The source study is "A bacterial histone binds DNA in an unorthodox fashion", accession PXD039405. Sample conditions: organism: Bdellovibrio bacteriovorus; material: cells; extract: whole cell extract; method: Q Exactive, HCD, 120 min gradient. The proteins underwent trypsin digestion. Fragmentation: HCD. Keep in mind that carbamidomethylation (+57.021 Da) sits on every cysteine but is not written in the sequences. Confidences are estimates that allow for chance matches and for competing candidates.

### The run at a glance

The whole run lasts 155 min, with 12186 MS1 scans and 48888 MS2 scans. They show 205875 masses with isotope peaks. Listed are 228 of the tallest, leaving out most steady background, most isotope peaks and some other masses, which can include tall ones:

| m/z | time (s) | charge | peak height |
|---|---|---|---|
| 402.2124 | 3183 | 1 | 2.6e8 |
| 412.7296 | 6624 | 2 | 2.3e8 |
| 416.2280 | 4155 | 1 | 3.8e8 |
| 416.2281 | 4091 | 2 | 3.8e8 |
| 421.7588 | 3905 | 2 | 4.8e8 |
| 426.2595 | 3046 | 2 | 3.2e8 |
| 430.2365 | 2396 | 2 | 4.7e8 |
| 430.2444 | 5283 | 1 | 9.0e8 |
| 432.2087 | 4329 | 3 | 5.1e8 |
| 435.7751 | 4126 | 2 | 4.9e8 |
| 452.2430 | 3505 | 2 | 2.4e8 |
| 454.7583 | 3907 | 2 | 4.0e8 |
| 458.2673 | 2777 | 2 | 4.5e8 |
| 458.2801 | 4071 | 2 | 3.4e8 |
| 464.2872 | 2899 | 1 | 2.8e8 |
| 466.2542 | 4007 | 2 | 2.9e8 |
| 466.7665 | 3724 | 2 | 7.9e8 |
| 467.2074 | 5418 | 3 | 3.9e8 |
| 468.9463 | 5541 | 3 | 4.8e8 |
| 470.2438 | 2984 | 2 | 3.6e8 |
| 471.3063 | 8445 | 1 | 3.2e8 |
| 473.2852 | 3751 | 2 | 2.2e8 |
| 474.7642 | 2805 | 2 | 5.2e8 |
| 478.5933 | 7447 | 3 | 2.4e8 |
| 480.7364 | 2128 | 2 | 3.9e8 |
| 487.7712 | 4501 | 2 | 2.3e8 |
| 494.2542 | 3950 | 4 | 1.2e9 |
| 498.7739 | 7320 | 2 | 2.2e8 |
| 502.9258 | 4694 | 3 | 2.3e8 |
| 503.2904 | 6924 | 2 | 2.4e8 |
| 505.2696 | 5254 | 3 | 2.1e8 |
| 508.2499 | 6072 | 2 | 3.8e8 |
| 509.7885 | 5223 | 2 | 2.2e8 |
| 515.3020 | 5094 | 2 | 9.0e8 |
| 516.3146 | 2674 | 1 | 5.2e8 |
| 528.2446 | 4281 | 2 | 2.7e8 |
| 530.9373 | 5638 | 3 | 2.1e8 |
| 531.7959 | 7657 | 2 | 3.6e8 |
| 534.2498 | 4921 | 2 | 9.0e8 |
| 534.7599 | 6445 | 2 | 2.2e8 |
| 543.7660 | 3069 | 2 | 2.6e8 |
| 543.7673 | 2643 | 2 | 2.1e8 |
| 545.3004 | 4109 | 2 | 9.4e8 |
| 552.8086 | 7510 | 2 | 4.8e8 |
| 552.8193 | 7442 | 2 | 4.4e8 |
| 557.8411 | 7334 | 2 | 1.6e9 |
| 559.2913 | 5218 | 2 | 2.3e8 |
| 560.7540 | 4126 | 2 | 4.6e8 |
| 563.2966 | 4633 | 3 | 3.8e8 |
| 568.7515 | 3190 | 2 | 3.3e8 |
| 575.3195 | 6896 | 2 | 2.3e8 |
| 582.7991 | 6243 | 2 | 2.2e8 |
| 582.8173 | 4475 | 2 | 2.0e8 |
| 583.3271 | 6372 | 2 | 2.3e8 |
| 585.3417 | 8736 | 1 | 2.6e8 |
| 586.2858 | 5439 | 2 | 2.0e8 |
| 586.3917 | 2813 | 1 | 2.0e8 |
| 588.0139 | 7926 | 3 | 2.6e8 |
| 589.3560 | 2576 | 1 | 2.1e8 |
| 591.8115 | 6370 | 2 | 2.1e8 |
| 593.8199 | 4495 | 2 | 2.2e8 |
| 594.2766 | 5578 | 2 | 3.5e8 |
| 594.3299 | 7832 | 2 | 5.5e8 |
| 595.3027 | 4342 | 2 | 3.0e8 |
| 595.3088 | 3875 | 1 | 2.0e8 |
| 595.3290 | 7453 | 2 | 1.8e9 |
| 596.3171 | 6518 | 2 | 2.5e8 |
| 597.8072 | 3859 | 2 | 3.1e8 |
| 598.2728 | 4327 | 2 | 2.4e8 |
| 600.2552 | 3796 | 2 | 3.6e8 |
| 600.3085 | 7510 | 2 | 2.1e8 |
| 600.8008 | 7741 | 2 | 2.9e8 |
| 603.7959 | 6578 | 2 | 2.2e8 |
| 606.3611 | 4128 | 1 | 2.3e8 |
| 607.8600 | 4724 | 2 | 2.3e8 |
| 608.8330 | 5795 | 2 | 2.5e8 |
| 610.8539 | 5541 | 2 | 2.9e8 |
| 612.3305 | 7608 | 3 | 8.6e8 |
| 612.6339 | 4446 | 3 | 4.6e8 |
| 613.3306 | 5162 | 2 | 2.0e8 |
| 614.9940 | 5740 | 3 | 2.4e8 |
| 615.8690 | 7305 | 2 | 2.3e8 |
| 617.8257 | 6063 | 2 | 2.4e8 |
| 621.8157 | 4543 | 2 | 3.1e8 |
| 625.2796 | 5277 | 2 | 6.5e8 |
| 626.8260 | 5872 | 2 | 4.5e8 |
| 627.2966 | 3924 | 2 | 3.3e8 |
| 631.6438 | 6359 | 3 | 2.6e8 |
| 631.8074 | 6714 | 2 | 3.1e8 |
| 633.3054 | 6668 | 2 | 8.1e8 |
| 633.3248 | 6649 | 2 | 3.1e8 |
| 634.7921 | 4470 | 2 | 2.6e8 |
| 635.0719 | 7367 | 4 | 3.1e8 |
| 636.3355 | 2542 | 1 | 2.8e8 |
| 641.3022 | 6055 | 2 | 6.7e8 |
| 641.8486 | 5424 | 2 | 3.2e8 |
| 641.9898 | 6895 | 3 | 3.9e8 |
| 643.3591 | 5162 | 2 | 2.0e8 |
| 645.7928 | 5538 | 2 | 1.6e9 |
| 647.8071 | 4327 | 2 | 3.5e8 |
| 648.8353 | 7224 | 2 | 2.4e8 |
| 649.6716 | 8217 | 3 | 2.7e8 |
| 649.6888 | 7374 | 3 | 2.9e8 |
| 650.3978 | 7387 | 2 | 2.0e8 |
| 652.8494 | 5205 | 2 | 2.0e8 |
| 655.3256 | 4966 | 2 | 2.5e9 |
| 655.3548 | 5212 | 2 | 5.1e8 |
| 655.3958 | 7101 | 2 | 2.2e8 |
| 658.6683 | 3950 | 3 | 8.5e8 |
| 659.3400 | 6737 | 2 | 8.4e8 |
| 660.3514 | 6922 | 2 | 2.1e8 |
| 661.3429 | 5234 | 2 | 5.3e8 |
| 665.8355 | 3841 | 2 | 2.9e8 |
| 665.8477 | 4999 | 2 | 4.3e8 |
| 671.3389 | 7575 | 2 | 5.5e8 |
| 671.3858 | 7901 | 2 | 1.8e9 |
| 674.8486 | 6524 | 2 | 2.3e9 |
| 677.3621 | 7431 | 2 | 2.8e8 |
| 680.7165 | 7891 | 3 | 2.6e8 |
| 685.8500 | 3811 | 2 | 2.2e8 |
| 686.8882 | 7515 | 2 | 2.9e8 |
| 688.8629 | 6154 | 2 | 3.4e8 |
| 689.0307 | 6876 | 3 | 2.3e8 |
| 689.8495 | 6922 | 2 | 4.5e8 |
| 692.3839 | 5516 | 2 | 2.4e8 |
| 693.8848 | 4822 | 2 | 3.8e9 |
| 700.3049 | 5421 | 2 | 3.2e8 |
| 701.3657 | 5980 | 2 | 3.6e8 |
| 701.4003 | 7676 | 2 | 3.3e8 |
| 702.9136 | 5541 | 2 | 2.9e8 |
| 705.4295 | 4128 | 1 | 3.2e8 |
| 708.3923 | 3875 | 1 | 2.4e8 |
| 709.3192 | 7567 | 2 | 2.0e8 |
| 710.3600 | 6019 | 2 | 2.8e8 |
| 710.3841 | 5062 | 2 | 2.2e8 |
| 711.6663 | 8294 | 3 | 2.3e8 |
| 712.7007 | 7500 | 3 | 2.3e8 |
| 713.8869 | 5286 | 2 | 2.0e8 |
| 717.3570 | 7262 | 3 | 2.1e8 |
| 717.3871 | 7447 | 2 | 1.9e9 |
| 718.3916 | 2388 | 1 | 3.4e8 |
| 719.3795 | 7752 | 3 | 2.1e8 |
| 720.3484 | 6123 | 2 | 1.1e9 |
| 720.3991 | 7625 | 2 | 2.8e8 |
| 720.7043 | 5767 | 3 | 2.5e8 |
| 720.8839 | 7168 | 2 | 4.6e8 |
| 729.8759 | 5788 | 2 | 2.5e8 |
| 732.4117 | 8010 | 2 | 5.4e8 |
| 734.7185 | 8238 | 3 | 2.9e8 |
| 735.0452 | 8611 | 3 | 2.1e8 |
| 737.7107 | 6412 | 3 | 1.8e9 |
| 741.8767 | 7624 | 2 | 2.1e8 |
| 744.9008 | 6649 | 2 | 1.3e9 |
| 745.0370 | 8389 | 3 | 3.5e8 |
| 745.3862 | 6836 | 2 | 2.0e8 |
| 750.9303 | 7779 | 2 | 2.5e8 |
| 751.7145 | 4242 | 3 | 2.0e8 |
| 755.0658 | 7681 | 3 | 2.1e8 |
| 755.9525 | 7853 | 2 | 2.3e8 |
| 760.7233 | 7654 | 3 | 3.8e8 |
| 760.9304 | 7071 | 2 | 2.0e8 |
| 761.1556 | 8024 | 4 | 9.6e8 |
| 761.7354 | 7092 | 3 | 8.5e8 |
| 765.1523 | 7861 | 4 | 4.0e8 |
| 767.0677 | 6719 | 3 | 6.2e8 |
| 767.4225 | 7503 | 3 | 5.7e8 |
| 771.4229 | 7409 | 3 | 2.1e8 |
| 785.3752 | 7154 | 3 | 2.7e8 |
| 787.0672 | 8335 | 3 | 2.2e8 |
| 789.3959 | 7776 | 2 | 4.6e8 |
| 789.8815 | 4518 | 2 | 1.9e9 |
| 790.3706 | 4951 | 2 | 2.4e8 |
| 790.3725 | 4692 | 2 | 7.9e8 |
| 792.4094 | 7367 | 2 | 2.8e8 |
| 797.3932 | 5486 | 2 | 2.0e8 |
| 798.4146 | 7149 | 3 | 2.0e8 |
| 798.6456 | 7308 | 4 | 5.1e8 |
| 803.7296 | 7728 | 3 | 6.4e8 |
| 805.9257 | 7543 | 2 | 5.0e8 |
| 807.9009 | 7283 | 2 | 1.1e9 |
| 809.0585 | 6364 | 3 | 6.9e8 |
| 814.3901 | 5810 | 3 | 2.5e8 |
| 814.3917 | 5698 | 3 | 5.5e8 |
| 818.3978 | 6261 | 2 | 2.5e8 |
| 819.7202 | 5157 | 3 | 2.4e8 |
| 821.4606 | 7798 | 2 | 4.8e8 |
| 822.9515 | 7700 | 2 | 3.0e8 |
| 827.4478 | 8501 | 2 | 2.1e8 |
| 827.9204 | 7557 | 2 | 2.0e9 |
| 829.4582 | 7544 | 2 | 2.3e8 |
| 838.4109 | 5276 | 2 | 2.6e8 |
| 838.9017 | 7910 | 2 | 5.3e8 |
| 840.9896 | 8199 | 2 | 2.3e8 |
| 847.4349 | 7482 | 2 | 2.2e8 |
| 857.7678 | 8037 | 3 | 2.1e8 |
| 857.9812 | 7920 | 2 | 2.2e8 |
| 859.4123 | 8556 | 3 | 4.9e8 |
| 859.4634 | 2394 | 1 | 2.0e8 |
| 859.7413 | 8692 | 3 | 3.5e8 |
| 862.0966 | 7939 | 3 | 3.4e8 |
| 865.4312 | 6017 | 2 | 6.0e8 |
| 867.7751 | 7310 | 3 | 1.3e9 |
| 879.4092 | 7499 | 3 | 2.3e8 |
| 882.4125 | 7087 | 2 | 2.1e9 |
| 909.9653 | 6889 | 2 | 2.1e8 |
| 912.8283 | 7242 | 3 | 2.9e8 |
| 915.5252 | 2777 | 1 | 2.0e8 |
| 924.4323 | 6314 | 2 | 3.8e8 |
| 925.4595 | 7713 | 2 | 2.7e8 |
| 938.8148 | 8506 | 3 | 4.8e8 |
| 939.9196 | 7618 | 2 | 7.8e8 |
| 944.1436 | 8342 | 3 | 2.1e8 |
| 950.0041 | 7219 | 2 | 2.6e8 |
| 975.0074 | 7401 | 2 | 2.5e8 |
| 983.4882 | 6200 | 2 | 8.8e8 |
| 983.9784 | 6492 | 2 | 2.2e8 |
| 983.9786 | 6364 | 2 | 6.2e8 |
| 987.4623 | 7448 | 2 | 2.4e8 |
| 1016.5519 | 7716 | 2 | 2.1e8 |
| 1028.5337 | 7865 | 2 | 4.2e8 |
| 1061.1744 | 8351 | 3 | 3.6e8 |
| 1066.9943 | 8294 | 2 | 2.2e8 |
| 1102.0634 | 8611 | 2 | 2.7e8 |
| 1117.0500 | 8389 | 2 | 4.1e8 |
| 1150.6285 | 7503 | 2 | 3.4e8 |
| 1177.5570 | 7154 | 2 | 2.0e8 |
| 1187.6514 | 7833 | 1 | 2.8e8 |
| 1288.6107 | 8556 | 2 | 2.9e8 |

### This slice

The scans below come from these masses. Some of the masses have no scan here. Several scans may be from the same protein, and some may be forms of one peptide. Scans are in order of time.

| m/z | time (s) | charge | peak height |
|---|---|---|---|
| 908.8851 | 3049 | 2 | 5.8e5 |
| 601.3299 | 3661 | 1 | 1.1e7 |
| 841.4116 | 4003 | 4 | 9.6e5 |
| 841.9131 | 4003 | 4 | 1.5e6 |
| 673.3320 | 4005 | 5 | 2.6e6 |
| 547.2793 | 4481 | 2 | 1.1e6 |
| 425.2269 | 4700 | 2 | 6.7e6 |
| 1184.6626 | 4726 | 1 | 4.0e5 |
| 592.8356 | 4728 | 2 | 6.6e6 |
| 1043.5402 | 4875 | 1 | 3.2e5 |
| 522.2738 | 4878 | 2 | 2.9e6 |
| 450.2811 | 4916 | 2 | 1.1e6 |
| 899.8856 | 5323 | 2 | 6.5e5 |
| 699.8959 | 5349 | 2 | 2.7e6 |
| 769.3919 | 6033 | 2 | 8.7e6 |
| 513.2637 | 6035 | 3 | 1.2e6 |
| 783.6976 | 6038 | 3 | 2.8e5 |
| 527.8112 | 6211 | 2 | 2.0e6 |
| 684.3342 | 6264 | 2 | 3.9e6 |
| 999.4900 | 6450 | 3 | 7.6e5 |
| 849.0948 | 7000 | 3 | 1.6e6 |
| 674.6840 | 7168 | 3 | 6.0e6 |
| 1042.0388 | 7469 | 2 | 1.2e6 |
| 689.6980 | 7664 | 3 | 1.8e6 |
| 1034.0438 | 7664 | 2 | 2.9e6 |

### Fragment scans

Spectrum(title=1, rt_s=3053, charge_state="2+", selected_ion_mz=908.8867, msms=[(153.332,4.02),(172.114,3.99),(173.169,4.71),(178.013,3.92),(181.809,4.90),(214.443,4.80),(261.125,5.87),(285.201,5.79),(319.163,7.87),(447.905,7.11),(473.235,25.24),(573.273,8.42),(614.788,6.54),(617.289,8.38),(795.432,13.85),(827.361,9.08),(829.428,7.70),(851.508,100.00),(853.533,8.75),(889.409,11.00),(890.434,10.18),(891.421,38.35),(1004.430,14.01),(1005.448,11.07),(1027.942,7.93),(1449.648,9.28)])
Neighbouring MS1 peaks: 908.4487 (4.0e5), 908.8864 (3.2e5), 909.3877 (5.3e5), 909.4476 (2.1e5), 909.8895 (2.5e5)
Peptide call: unidentified

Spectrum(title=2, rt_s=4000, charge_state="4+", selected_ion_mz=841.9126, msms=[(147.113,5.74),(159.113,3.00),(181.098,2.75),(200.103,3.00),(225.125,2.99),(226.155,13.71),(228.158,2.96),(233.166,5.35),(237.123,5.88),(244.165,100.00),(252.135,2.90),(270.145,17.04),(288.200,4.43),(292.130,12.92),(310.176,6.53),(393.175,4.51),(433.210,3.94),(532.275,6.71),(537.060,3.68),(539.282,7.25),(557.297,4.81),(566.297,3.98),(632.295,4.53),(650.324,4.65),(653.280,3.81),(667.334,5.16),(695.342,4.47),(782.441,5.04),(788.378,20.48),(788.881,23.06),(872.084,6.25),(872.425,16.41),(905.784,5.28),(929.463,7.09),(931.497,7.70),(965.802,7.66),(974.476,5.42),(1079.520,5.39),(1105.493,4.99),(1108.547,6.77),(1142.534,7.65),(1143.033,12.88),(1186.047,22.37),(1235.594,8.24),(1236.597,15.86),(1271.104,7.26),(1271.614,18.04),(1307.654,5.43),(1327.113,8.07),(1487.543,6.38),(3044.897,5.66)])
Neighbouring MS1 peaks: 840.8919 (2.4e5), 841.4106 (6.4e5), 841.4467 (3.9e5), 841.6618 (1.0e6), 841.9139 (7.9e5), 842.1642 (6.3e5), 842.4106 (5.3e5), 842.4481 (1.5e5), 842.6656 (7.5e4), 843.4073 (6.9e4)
Peptide call: VSTYQAVSGAGQGGHDELIEQTTNHPKPTDPK picked at isotope +2
Match confidence: 55%
Annotation: y1 (147.113) | y2 (244.165) | y5 (557.297) | y7 (782.441) | y23++ (1235.594) | y25++ (1307.654) | y25+++ (872.084) | b6 (650.324) | y2-H2O (226.155) | y5-H2O (539.282) | b3-H2O (270.145) | b4-H2O (433.210) | b6-H2O (632.295) | a2 (159.113) | TYQ internal (393.175) | y25+++ 13C (872.425)

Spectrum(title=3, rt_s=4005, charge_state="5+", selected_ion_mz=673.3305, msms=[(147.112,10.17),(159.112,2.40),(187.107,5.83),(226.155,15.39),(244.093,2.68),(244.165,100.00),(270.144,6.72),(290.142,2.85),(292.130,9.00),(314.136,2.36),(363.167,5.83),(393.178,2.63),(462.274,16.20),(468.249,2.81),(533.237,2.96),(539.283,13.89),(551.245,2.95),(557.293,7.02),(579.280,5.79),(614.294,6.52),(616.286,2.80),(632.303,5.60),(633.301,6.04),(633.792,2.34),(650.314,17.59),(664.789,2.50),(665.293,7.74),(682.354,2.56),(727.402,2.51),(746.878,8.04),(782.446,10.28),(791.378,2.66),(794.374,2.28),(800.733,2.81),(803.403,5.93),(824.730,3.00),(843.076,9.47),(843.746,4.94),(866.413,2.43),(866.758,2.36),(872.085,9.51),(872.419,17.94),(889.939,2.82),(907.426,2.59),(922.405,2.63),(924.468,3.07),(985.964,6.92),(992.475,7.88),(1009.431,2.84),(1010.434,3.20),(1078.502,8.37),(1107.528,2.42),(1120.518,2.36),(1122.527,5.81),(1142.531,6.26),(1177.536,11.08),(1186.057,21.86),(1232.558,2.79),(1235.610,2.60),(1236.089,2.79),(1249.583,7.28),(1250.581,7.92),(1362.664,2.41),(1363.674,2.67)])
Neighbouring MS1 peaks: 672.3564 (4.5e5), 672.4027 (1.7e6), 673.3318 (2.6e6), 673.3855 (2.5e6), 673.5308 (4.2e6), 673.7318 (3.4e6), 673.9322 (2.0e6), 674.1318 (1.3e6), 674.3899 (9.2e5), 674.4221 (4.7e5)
Peptide call: VSTYQAVSGAGQGGHDELIEQTTNHPKPTDPK
Match confidence: 90%
Annotation: y1 (147.112) | y2 (244.165) | y5 (557.293) | y7 (782.446) | y12 (1363.674) | y12++ (682.354) | y13++ (746.878) | y14++ (803.403) | y16++ (924.468) | y20++ (1107.528) | y23++ (1235.610) | y24+++ (843.076) | y25+++ (872.085) | b2 (187.107) | b5 (579.280) | b6 (650.314) | y2-H2O (226.155) | y5-H2O (539.283) | b3-H2O (270.144) | b6-H2O (632.303) | a2 (159.112) | YQ internal (292.130) | PTD internal (314.136) | YQA internal (363.167) | TYQ internal (393.178) | y25+++ 13C (872.419)

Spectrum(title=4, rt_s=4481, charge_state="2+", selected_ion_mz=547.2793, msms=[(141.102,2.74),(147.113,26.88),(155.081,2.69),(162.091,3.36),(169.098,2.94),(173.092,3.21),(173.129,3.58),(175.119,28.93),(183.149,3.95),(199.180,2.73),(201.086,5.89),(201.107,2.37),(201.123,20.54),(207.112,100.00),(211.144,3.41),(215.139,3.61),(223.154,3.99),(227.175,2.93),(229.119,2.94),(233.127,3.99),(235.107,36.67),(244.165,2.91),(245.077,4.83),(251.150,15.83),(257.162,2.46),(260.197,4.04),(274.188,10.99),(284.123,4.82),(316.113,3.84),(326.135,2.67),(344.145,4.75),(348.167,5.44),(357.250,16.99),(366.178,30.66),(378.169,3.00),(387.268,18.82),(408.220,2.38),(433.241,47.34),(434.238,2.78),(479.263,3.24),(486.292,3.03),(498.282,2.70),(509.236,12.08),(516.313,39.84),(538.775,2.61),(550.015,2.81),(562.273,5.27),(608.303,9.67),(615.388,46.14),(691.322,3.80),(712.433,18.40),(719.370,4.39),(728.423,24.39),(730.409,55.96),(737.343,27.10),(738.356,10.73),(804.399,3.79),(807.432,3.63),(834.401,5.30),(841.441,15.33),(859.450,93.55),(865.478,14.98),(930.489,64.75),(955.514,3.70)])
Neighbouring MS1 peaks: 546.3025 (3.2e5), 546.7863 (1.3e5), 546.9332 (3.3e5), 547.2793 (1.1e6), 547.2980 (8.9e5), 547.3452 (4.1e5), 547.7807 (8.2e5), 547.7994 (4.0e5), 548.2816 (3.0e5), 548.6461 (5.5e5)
Peptide call: YAEDVEIVR
Match confidence: 99%
Annotation: y1 (175.119) | y2 (274.188) | y3 (387.268) | y4 (516.313) | y5 (615.388) | y6 (730.409) | y7 (859.450) | y8 (930.489) | b2 (235.107) | y2-NH3 (257.162) | y7-H2O (841.441) | a2 (207.112) | AE-CO internal (173.092) | AE internal (201.086) | ED internal (245.077) | AED internal (316.113) | EDV-H2O internal (326.135) | EDV internal (344.145)
Likely also present: DIHLEEPIK (2+, m/z 547.30): y1 (147.113) | b2 (229.119) | y2 (260.197) | y3 (357.250) | b3 (366.178) | b4 (479.263) | y4 (486.292) | b5 (608.303) | y6 (728.423) | b6 (737.343) | b7 (834.401) | y7 (865.478)

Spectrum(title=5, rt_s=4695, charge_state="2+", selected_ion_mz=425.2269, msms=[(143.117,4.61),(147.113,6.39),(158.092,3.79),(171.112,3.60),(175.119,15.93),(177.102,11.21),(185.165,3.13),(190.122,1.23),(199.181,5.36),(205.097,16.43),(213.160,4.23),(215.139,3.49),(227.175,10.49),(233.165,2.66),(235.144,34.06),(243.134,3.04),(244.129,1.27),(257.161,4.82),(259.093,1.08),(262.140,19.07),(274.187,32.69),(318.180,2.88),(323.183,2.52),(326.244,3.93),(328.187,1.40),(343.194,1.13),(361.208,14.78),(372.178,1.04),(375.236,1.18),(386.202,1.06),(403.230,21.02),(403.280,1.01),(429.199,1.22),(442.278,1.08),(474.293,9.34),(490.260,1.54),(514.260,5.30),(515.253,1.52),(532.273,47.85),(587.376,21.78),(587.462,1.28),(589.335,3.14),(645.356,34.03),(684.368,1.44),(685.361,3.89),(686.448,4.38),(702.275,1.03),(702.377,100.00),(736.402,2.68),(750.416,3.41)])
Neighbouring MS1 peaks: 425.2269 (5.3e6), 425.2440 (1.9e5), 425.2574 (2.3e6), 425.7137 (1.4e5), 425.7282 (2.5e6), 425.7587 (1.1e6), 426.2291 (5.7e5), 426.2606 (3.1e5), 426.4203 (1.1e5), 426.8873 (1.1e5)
Peptide call: FGLEEVR
Match confidence: 99%
Annotation: y1 (175.119) | y2 (274.187) | y3 (403.230) | y4 (532.273) | y5 (645.356) | y5++ (323.183) | y6 (702.377) | b2 (205.097) | b3 (318.180) | y1-NH3 (158.092) | y2-NH3 (257.161) | y3-NH3 (386.202) | y4-H2O (514.260) | y6-H2O (684.368) | a2 (177.102) | GL-CO internal (143.117) | GL internal (171.112) | LE-CO internal (215.139) | LE internal (243.134) | EE internal (259.093) | LEE internal (372.178) | GLEE internal (429.199)
Likely also present: YVILVDK (2+, m/z 425.26): y1 (147.113) | y2 (262.140) | y3 (361.208) | y4 (474.293) | y5 (587.376) | y6 (686.448)

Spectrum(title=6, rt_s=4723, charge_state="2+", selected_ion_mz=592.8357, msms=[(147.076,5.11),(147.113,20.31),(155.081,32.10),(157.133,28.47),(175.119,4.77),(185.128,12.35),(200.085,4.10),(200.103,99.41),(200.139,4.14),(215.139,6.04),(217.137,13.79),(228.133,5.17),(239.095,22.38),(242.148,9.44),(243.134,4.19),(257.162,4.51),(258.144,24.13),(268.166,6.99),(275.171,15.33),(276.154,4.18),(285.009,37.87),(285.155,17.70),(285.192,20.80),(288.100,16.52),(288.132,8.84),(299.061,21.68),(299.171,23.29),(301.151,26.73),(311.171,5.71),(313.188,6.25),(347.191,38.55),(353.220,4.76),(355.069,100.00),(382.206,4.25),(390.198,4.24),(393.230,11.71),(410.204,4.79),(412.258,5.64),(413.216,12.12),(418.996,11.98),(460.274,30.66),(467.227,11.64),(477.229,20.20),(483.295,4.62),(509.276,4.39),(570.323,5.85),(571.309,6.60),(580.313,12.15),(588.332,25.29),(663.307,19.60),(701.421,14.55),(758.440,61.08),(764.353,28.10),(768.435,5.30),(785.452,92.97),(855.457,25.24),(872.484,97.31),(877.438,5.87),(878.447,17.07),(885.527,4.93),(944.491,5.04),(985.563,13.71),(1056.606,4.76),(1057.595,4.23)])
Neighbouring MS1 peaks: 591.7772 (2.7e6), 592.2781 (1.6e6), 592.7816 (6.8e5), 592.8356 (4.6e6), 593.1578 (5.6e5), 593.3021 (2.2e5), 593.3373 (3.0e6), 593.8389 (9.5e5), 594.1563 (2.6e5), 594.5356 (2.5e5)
Peptide call: GAALNGIQIAEK
Match confidence: 99%
Annotation: y1 (147.113) | y2 (276.154) | y3 (347.191) | y4 (460.274) | y5 (588.332) | y6 (701.421) | y7 (758.440) | y8 (872.484) | y9 (985.563) | y10 (1056.606) | b3 (200.103) | b4 (313.188) | y2-H2O (258.144) | y5-H2O (570.323) | y5-NH3 (571.309) | y8-NH3 (855.457) | b5-NH3 (410.204) | b6-NH3 (467.227) | b7-NH3 (580.313) | a4 (285.192) | AL-CO internal (157.133) | AL internal (185.128) | LN-CO internal (200.139) | LN internal (228.133) | IQ internal (242.148) | LNG internal (285.155) | ALN internal (299.171) | GIQI internal (412.258) | NGIQ internal (413.216)
Likely also present: SSMITWSDQK (2+, m/z 591.78): y2 (275.171) | y3 (390.198) | y4 (477.229) | y5 (663.307) | y6 (764.353) | y7 (877.438)

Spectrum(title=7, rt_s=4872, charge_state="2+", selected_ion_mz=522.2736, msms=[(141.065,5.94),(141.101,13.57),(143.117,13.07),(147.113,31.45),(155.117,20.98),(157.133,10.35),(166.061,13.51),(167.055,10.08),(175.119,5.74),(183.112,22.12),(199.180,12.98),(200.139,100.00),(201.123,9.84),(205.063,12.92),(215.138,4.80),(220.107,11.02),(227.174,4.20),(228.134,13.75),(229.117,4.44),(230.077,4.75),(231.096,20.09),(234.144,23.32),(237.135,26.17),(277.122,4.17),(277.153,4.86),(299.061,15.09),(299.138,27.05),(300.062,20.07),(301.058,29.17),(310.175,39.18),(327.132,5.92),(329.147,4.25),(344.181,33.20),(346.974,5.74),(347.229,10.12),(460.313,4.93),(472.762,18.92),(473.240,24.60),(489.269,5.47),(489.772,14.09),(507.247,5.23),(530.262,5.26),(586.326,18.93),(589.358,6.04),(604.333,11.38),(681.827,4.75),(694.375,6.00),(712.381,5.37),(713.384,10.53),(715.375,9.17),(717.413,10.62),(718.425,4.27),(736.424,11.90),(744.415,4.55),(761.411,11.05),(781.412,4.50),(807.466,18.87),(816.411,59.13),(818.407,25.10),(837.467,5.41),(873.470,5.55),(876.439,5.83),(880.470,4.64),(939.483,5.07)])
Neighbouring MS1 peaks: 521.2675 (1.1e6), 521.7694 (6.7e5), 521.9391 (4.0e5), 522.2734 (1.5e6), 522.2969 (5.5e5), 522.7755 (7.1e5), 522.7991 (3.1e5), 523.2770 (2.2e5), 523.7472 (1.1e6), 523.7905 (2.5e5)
Peptide call: NITELYYK
Match confidence: 99%
Annotation: y1 (147.113) | y2 (310.175) | y3 (473.240) | y4 (586.326) | y5 (715.375) | y6 (816.411) | b2 (228.134) | a2 (200.139) | ITE internal (344.181) | TELY internal (507.247)

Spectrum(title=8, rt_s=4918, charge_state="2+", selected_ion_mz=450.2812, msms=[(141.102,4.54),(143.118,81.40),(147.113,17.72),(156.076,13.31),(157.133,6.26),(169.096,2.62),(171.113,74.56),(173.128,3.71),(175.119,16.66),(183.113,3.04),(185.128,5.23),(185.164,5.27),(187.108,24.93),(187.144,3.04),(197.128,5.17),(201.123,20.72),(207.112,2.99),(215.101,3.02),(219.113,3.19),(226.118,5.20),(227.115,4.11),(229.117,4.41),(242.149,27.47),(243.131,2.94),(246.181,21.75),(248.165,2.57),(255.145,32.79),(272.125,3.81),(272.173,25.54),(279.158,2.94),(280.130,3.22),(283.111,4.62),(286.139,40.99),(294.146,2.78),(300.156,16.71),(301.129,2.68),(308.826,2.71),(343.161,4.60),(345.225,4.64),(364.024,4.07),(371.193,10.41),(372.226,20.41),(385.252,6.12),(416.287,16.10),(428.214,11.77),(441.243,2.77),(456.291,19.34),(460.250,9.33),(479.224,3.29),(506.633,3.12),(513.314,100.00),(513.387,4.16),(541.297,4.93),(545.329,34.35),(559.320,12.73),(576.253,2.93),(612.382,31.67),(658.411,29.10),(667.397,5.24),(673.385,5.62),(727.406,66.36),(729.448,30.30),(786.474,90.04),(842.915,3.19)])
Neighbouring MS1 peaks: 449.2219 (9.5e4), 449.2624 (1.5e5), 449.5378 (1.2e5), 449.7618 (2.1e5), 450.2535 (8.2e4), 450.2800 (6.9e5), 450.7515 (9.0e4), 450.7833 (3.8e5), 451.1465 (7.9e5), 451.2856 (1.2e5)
Peptide call: LGAIEGIVK
Match confidence: 99%
Annotation: y1 (147.113) | y2 (246.181) | y4 (416.287) | y5 (545.329) | y6 (658.411) | y7 (729.448) | y8 (786.474) | b2 (171.113) | b3 (242.149) | b6 (541.297) | a2 (143.118) | AI-CO internal (157.133) | AI internal (185.128) | IEG internal (300.156) | GAIE internal (371.193)

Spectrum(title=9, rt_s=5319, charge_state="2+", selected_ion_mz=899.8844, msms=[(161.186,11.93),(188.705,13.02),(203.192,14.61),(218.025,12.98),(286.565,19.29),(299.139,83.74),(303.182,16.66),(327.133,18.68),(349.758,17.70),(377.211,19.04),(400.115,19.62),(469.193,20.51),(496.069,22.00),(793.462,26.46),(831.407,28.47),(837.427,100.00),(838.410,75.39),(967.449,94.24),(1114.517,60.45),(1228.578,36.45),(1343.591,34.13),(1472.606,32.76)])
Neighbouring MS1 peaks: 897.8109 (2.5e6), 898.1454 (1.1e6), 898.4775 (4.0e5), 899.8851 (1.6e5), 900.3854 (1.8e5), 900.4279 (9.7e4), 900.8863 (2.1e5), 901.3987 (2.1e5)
Peptide call: YYEDNFEMTTQTTR
Match confidence: 99%
Annotation: y3 (377.211) | y7 (838.410) | y8 (967.449) | y9 (1114.517) | y10 (1228.578) | y11 (1343.591) | y12 (1472.606) | b2 (327.133) | a2 (299.139)

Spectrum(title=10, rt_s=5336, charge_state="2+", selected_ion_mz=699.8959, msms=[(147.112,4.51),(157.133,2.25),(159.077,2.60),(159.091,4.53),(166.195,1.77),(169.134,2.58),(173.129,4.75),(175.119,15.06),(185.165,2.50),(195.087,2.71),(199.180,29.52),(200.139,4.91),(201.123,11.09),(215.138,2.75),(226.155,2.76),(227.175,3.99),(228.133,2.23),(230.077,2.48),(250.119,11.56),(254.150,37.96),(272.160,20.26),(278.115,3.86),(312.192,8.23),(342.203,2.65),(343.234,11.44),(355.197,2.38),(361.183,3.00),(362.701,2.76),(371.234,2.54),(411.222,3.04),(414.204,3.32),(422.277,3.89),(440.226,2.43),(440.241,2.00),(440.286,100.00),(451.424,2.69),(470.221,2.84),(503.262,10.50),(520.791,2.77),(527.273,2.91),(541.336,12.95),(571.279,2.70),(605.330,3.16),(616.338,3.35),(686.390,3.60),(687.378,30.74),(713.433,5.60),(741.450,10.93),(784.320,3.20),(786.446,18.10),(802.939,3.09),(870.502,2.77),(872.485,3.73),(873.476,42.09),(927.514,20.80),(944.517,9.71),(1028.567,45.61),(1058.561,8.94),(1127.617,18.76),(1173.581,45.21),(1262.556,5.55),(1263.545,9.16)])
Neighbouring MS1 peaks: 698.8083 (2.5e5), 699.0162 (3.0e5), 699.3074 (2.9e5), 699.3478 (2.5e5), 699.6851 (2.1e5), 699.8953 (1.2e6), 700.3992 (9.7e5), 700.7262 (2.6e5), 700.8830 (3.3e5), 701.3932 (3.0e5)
Peptide call: ASIVTGESLTPPVK
Match confidence: 99%
Annotation: y1 (147.112) | y3 (343.234) | y4 (440.286) | y5 (541.336) | y7 (741.450) | y8 (870.502) | y9 (927.514) | y10 (1028.567) | y11 (1127.617) | b2 (159.077) | b3 (272.160) | b4 (371.234) | y4-H2O (422.277) | b3-H2O (254.150) | SI-CO internal (173.129) | SI internal (201.123) | LT internal (215.138) | LTP internal (312.192)

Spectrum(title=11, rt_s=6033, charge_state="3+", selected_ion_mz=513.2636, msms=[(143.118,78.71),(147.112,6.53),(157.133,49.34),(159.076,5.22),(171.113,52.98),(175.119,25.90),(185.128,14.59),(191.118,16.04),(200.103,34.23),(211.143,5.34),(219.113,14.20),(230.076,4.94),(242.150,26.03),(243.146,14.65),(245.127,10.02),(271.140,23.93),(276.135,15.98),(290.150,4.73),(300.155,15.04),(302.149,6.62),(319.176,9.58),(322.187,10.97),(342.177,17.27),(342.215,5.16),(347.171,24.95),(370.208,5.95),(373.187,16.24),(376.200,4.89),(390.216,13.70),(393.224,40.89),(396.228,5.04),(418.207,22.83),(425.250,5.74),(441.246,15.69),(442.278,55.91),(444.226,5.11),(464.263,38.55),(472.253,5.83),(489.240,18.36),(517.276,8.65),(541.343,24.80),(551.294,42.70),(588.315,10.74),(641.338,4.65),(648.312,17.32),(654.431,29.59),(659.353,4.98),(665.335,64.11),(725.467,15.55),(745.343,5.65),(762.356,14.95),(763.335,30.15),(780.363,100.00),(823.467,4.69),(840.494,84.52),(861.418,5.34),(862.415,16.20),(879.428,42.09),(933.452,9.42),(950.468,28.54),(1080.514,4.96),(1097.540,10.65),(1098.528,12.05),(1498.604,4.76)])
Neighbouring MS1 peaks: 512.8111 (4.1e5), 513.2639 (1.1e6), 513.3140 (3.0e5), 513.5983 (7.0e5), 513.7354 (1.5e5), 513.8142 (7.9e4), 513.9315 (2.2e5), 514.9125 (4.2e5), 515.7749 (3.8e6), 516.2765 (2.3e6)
Peptide call: AVAAGAFAVDNSAAFR
Match confidence: 99%
Annotation: y1 (175.119) | y2 (322.187) | y3 (393.224) | y4 (464.263) | y5 (551.294) | y6 (665.335) | y7 (780.363) | y8 (879.428) | y9 (950.468) | y10 (1097.540) | b2 (171.113) | b3 (242.150) | b5 (370.208) | b6 (441.246) | b7 (588.315) | b8 (659.353) | y3-NH3 (376.200) | y6-NH3 (648.312) | y7-H2O (762.356) | y7-NH3 (763.335) | y8-H2O (861.418) | y9-NH3 (933.452) | y10-NH3 (1080.514) | b8-H2O (641.338) | a2 (143.118) | a5 (342.215) | SA internal (159.076) | AF-CO internal (191.118) | AAG internal (200.103) | AF internal (219.113) | DN internal (230.076) | AAGA internal (271.140) | GAF internal (276.135) | AFA internal (290.150) | AGAF internal (347.171)
Likely also present: AIDALVPIGR (2+, m/z 512.81): b2 (185.128) | b3 (300.155) | y4 (442.278) | y5 (541.343) | y6 (654.431) | y7 (725.467) | y8 (840.494)

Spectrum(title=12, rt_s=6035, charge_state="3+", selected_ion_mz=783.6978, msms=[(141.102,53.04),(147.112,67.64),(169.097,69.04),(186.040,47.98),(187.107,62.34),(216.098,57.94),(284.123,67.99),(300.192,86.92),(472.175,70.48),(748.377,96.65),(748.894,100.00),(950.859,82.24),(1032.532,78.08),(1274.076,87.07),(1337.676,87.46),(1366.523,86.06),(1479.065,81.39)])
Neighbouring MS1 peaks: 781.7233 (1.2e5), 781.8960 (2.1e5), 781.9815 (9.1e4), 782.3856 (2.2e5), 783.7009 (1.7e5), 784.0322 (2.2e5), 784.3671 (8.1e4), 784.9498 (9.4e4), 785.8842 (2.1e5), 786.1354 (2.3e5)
Peptide call: unknown

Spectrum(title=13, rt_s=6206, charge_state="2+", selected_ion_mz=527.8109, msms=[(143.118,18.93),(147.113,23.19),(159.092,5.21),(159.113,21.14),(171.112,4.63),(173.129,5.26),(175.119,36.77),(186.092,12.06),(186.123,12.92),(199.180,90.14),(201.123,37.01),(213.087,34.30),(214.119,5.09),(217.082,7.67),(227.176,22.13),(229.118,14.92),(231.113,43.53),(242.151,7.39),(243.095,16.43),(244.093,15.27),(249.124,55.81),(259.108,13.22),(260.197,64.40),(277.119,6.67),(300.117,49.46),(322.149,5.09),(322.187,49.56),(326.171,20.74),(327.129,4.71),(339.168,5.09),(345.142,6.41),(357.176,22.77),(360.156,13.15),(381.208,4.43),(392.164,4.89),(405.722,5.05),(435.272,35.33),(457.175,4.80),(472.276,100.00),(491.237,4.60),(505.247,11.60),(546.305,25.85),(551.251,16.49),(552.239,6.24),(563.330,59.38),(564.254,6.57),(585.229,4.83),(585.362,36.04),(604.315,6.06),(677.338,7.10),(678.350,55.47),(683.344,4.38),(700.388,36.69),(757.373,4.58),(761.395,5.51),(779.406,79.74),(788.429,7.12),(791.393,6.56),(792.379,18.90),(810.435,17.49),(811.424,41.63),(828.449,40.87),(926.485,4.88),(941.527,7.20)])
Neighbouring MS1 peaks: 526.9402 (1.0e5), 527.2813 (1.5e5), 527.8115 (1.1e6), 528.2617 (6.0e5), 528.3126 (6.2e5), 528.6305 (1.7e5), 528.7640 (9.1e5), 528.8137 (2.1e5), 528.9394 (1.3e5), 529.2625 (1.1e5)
Peptide call: LLQDLPDLK
Match confidence: 99%
Annotation: y1 (147.113) | y2 (260.197) | y4 (472.276) | y5 (585.362) | y6 (700.388) | y7 (828.449) | y8 (941.527) | b2 (227.176) | y7-H2O (810.435) | y7-NH3 (811.424) | y7-H2O++ (405.722) | a2 (199.180) | DLP internal (326.171) | LQD internal (357.176)

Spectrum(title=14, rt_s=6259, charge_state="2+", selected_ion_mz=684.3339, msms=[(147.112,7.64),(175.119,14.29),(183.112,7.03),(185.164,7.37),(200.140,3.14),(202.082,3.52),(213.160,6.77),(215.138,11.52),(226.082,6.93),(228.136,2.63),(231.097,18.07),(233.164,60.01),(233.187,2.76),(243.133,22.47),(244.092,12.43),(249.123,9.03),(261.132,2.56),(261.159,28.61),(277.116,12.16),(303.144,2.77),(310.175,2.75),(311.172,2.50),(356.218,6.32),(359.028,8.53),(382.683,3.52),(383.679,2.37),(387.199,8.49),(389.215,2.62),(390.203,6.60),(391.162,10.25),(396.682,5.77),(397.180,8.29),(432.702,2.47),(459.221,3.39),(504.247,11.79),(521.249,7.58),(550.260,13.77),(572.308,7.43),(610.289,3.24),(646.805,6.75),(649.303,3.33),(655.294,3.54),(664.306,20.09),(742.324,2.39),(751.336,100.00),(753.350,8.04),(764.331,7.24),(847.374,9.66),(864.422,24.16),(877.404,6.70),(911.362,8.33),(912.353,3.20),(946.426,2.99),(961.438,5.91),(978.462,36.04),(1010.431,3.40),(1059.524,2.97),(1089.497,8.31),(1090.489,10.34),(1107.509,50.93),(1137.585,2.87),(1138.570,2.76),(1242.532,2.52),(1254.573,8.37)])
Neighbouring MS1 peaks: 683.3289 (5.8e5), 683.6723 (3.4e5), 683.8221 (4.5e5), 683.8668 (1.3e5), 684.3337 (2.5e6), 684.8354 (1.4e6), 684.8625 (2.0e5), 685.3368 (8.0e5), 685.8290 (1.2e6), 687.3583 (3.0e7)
Peptide call: LFENISNYRPD
Match confidence: 99%
Annotation: y2 (231.097) | y3 (387.199) | y4 (550.260) | y5 (664.306) | y6 (751.336) | y7 (864.422) | y8 (978.462) | y9 (1107.509) | y10 (1254.573) | b2 (261.159) | b3 (390.203) | b4 (504.247) | b9 (1137.585) | y8-NH3 (961.438) | y9-H2O (1089.497) | y9-NH3 (1090.489) | a2 (233.164) | NI-CO internal (200.140) | SN internal (202.082) | EN-H2O internal (226.082) | NI internal (228.136) | EN internal (244.092) | FE-CO internal (249.123) | FE internal (277.116) | FEN internal (391.162) | SNYR internal (521.249)

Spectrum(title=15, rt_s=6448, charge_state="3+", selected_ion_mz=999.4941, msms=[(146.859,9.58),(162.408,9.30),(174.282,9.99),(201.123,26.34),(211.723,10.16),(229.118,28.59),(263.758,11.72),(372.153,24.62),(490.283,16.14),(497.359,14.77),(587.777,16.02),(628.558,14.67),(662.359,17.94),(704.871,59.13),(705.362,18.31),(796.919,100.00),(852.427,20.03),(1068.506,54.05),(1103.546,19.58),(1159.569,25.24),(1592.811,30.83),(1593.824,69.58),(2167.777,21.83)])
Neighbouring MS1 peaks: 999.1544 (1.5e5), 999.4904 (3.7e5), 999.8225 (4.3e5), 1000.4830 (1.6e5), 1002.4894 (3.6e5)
Peptide call: no peptide assigned

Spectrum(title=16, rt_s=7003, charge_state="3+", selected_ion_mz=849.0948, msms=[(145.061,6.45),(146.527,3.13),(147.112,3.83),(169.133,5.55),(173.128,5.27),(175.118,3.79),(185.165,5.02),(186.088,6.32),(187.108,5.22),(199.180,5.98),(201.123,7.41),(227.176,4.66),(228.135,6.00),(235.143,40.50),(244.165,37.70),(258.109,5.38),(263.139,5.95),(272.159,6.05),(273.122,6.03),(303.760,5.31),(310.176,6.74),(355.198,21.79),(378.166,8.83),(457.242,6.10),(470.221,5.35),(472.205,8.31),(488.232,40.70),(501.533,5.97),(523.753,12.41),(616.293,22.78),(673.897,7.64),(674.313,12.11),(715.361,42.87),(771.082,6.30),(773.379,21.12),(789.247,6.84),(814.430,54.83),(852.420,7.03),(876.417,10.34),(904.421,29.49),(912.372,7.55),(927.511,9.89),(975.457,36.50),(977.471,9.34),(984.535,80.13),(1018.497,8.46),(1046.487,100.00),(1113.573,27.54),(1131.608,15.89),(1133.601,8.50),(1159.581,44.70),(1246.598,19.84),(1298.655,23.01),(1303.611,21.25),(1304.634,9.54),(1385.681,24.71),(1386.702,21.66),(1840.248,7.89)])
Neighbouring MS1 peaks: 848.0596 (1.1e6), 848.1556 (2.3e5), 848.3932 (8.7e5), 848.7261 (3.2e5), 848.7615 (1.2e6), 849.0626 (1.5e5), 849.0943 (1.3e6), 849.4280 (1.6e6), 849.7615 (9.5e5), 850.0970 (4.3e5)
Peptide call: SVSRDEVMAALSGQEGIVVQDEPK picked at isotope +1
Match confidence: 99%
Annotation: y1 (147.112) | y2 (244.165) | y4 (488.232) | y5 (616.293) | y6 (715.361) | y7 (814.430) | y8 (927.511) | y9 (984.535) | y10 (1113.573) | y12 (1298.655) | y13 (1385.681) | b2 (187.108) | b6 (674.313) | b7 (773.379) | b8 (904.421) | b9 (975.457) | b10 (1046.487) | b10++ (523.753) | b11 (1159.581) | b12 (1246.598) | b13 (1303.611) | y3-H2O (355.198) | y4-H2O (470.221) | a8 (876.417) | a10 (1018.497) | SG internal (145.061) | LS-CO internal (173.128) | GQ internal (186.088) | LS internal (201.123) | VQ internal (228.135) | QE internal (258.109) | ALS internal (272.159) | VQDE internal (472.205)

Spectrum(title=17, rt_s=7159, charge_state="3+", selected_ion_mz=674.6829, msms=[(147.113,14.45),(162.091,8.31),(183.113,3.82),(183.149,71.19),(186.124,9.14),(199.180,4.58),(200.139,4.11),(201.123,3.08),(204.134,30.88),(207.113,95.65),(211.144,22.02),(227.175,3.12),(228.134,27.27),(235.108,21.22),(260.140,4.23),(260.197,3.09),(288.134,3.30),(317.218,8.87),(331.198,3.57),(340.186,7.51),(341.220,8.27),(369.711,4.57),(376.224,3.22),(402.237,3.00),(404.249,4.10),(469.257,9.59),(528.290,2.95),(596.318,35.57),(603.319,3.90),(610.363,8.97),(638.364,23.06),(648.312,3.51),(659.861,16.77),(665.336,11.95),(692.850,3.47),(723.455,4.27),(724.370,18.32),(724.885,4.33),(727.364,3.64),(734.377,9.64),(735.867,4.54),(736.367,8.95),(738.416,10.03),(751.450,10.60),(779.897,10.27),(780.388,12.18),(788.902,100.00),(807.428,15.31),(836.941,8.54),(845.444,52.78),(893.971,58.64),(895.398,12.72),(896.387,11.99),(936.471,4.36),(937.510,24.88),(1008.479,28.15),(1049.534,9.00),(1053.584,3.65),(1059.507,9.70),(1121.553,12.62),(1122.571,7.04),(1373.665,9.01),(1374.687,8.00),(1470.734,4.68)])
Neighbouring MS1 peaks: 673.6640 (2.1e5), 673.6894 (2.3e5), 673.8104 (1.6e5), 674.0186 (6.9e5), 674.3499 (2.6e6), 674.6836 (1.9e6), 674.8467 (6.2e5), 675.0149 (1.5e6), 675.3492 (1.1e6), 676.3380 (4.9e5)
Peptide call: SFPIEELRPFASENSLGK picked at isotope +1
Match confidence: 99%
Annotation: y1 (147.113) | y2 (204.134) | y3 (317.218) | y4 (404.249) | y10 (1049.534) | y11++ (603.319) | y12++ (659.861) | y14++ (788.902) | y15++ (845.444) | y16++ (893.971) | y16+++ (596.318) | b2 (235.108) | y2-H2O (186.124) | y14-H2O++ (779.897) | y14-NH3++ (780.388) | a2 (207.113) | SL-H2O internal (183.113) | PI-CO internal (183.149) | SL internal (201.123) | PI internal (211.144) | PIE internal (340.186) | PIEELR internal (738.416)

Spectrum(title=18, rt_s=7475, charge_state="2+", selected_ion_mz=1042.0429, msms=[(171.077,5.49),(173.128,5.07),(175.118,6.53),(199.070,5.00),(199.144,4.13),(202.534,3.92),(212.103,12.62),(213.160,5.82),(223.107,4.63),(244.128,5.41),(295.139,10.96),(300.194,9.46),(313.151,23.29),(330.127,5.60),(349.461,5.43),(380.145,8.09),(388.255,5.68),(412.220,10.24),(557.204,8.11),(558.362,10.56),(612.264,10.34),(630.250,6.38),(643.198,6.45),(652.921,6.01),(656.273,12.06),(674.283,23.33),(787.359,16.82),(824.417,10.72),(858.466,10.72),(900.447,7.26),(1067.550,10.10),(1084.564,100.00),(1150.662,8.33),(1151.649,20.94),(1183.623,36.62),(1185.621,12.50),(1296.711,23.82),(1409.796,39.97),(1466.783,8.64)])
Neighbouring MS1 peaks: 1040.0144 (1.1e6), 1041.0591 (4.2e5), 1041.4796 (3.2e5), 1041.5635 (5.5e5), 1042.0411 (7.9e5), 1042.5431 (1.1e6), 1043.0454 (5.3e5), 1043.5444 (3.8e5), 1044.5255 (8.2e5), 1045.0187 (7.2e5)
Peptide call: M[Oxidation]DPNTVLIVPEVNGDLVNK
Match confidence: 90%
Annotation: y8 (858.466) | y10 (1084.564) | y11 (1183.623) | y12 (1296.711) | y13 (1409.796) | b6 (674.283) | b7 (787.359) | b8 (900.447) | y2-NH3 (244.128) | b2-CH4SO (199.070) | b5-H2O (557.204) | b6-H2O (656.273) | PN internal (212.103) | VL internal (213.160) | PNT-H2O internal (295.139) | PNT internal (313.151) | PNTV internal (412.220) | PEVNGD internal (612.264)

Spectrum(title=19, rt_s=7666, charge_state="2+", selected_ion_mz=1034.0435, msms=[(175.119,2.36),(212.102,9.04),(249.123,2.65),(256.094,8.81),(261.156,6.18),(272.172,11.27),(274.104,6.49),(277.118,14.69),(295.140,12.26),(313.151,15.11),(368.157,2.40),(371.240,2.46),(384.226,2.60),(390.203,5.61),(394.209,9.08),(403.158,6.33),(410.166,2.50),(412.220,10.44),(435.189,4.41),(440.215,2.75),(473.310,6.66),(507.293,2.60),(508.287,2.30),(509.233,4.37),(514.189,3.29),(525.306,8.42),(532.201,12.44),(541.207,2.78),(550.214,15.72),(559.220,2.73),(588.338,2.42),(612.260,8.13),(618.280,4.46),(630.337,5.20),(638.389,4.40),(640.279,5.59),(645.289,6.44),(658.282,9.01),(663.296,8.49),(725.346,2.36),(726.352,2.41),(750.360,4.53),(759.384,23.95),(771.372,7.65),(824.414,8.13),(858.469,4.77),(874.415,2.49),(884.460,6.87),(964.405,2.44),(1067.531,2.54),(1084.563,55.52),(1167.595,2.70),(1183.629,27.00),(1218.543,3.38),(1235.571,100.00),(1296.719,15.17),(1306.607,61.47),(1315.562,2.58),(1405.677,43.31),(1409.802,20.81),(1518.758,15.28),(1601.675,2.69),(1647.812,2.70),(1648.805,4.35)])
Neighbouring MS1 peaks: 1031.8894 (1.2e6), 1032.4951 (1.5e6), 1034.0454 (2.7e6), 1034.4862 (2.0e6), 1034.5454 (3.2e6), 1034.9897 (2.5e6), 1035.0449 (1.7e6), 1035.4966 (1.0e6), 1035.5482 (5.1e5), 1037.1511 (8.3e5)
Relative to scan 18, the neutral mass is about 16.00 Da lighter. The peaks in common include scan 18's y8, y10, y11, y12 and y13. Shifted by that mass: that scan's b6 to 658.282, b7 to 771.372, b8 to 884.460.
Peptide call: MDPNTVLIVPEVNGDLVNK
Match confidence: 99%
Annotation: y2 (261.156) | y4 (473.310) | y5 (588.338) | y8 (858.469) | y10 (1084.563) | y11 (1183.629) | y12 (1296.719) | y13 (1409.802) | b5 (559.220) | b6 (658.282) | b7 (771.372) | b8 (884.460) | y10-NH3 (1067.531) | b5-H2O (541.207) | b6-H2O (640.279) | PNT-H2O internal (295.140) | PNT internal (313.151) | PNTV internal (412.220) | PEVN internal (440.215) | PNTVL internal (525.306) | PEVNGD internal (612.260) | PNTVLI internal (638.389)
Likely also present: DGTFEIVAPTYDEQMVPR (2+, m/z 1034.49): y1 (175.119) | y2 (272.172) | b3 (274.104) | y3 (371.240) | b5 (550.214) | y5 (630.337) | b6 (663.296) | y6 (759.384) | y7 (874.415) | y10 (1235.571) | y11 (1306.607) | y12 (1405.677) | y13 (1518.758) | y14 (1647.812)

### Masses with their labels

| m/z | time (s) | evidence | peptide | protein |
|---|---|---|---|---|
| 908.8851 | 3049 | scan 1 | unassigned | - |
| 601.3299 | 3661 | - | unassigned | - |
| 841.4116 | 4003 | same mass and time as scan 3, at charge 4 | VSTYQAVSGAGQGGHDELIEQTTNHPKPTDPK | asd |
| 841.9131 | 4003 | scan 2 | VSTYQAVSGAGQGGHDELIEQTTNHPKPTDPK picked at isotope +2 (uncertain) | asd, if the peptide is right |
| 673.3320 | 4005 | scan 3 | VSTYQAVSGAGQGGHDELIEQTTNHPKPTDPK | asd |
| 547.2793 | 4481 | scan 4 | YAEDVEIVR | Putative glycosyltransferase (Q6MMD9) |
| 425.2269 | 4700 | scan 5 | FGLEEVR | asd |
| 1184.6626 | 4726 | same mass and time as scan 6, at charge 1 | GAALNGIQIAEK | asd |
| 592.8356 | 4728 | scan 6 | GAALNGIQIAEK | asd |
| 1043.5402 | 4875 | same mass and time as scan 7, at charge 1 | NITELYYK | Elongation factor G-binding protein C-terminal treble-clef zinc-finger domain-containing protein (Q6MH80) |
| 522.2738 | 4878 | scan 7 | NITELYYK | Elongation factor G-binding protein C-terminal treble-clef zinc-finger domain-containing protein (Q6MH80) |
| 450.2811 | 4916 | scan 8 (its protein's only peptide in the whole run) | LGAIEGIVK | Putative secreted protein (Q6MIX1) (rests on one peptide) |
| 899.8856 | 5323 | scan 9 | YYEDNFEMTTQTTR | Putative glycosyltransferase (Q6MMD9) |
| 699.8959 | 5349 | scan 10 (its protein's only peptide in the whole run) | ASIVTGESLTPPVK | Uncharacterized protein (Q6MGT3) (rests on one peptide) |
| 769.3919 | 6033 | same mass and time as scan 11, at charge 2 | AVAAGAFAVDNSAAFR | asd |
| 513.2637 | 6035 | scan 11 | AVAAGAFAVDNSAAFR | asd |
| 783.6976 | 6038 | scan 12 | unassigned | - |
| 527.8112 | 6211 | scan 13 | LLQDLPDLK | Putative glycosyltransferase (Q6MMD9) |
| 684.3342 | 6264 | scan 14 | LFENISNYRPD | Elongation factor G-binding protein C-terminal treble-clef zinc-finger domain-containing protein (Q6MH80) |
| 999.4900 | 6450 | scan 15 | unassigned | - |
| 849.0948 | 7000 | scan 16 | SVSRDEVMAALSGQEGIVVQDEPK picked at isotope +1 | asd |
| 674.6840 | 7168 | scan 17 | SFPIEELRPFASENSLGK picked at isotope +1 | asd |
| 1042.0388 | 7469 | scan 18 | M[Oxidation]DPNTVLIVPEVNGDLVNK | asd |
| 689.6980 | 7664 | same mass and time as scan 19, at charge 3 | MDPNTVLIVPEVNGDLVNK | asd |
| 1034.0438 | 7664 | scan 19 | MDPNTVLIVPEVNGDLVNK | asd |

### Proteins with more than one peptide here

- Scans 3, 5, 6, 11, 16, 17, 18 and 19: 7 peptides of Aspartate-semialdehyde dehydrogenase (asd, Q6MQI2). These scans cover residues 19-36, 77-111, 139-177, 245-268 and 311-322 of its 326 residues. Scan 2 may belong here too.
- Scans 4, 9 and 13: 3 peptides of Putative glycosyltransferase (Bd1696, Q6MMD9). These scans cover residues 59-67, 247-255 and 383-396 of its 405 residues.
- Scans 7 and 14: 2 peptides of Elongation factor G-binding protein C-terminal treble-clef zinc-finger domain-containing protein (Bd3676, Q6MH80). These scans cover residues 145-152 and 156-166 of its 166 residues.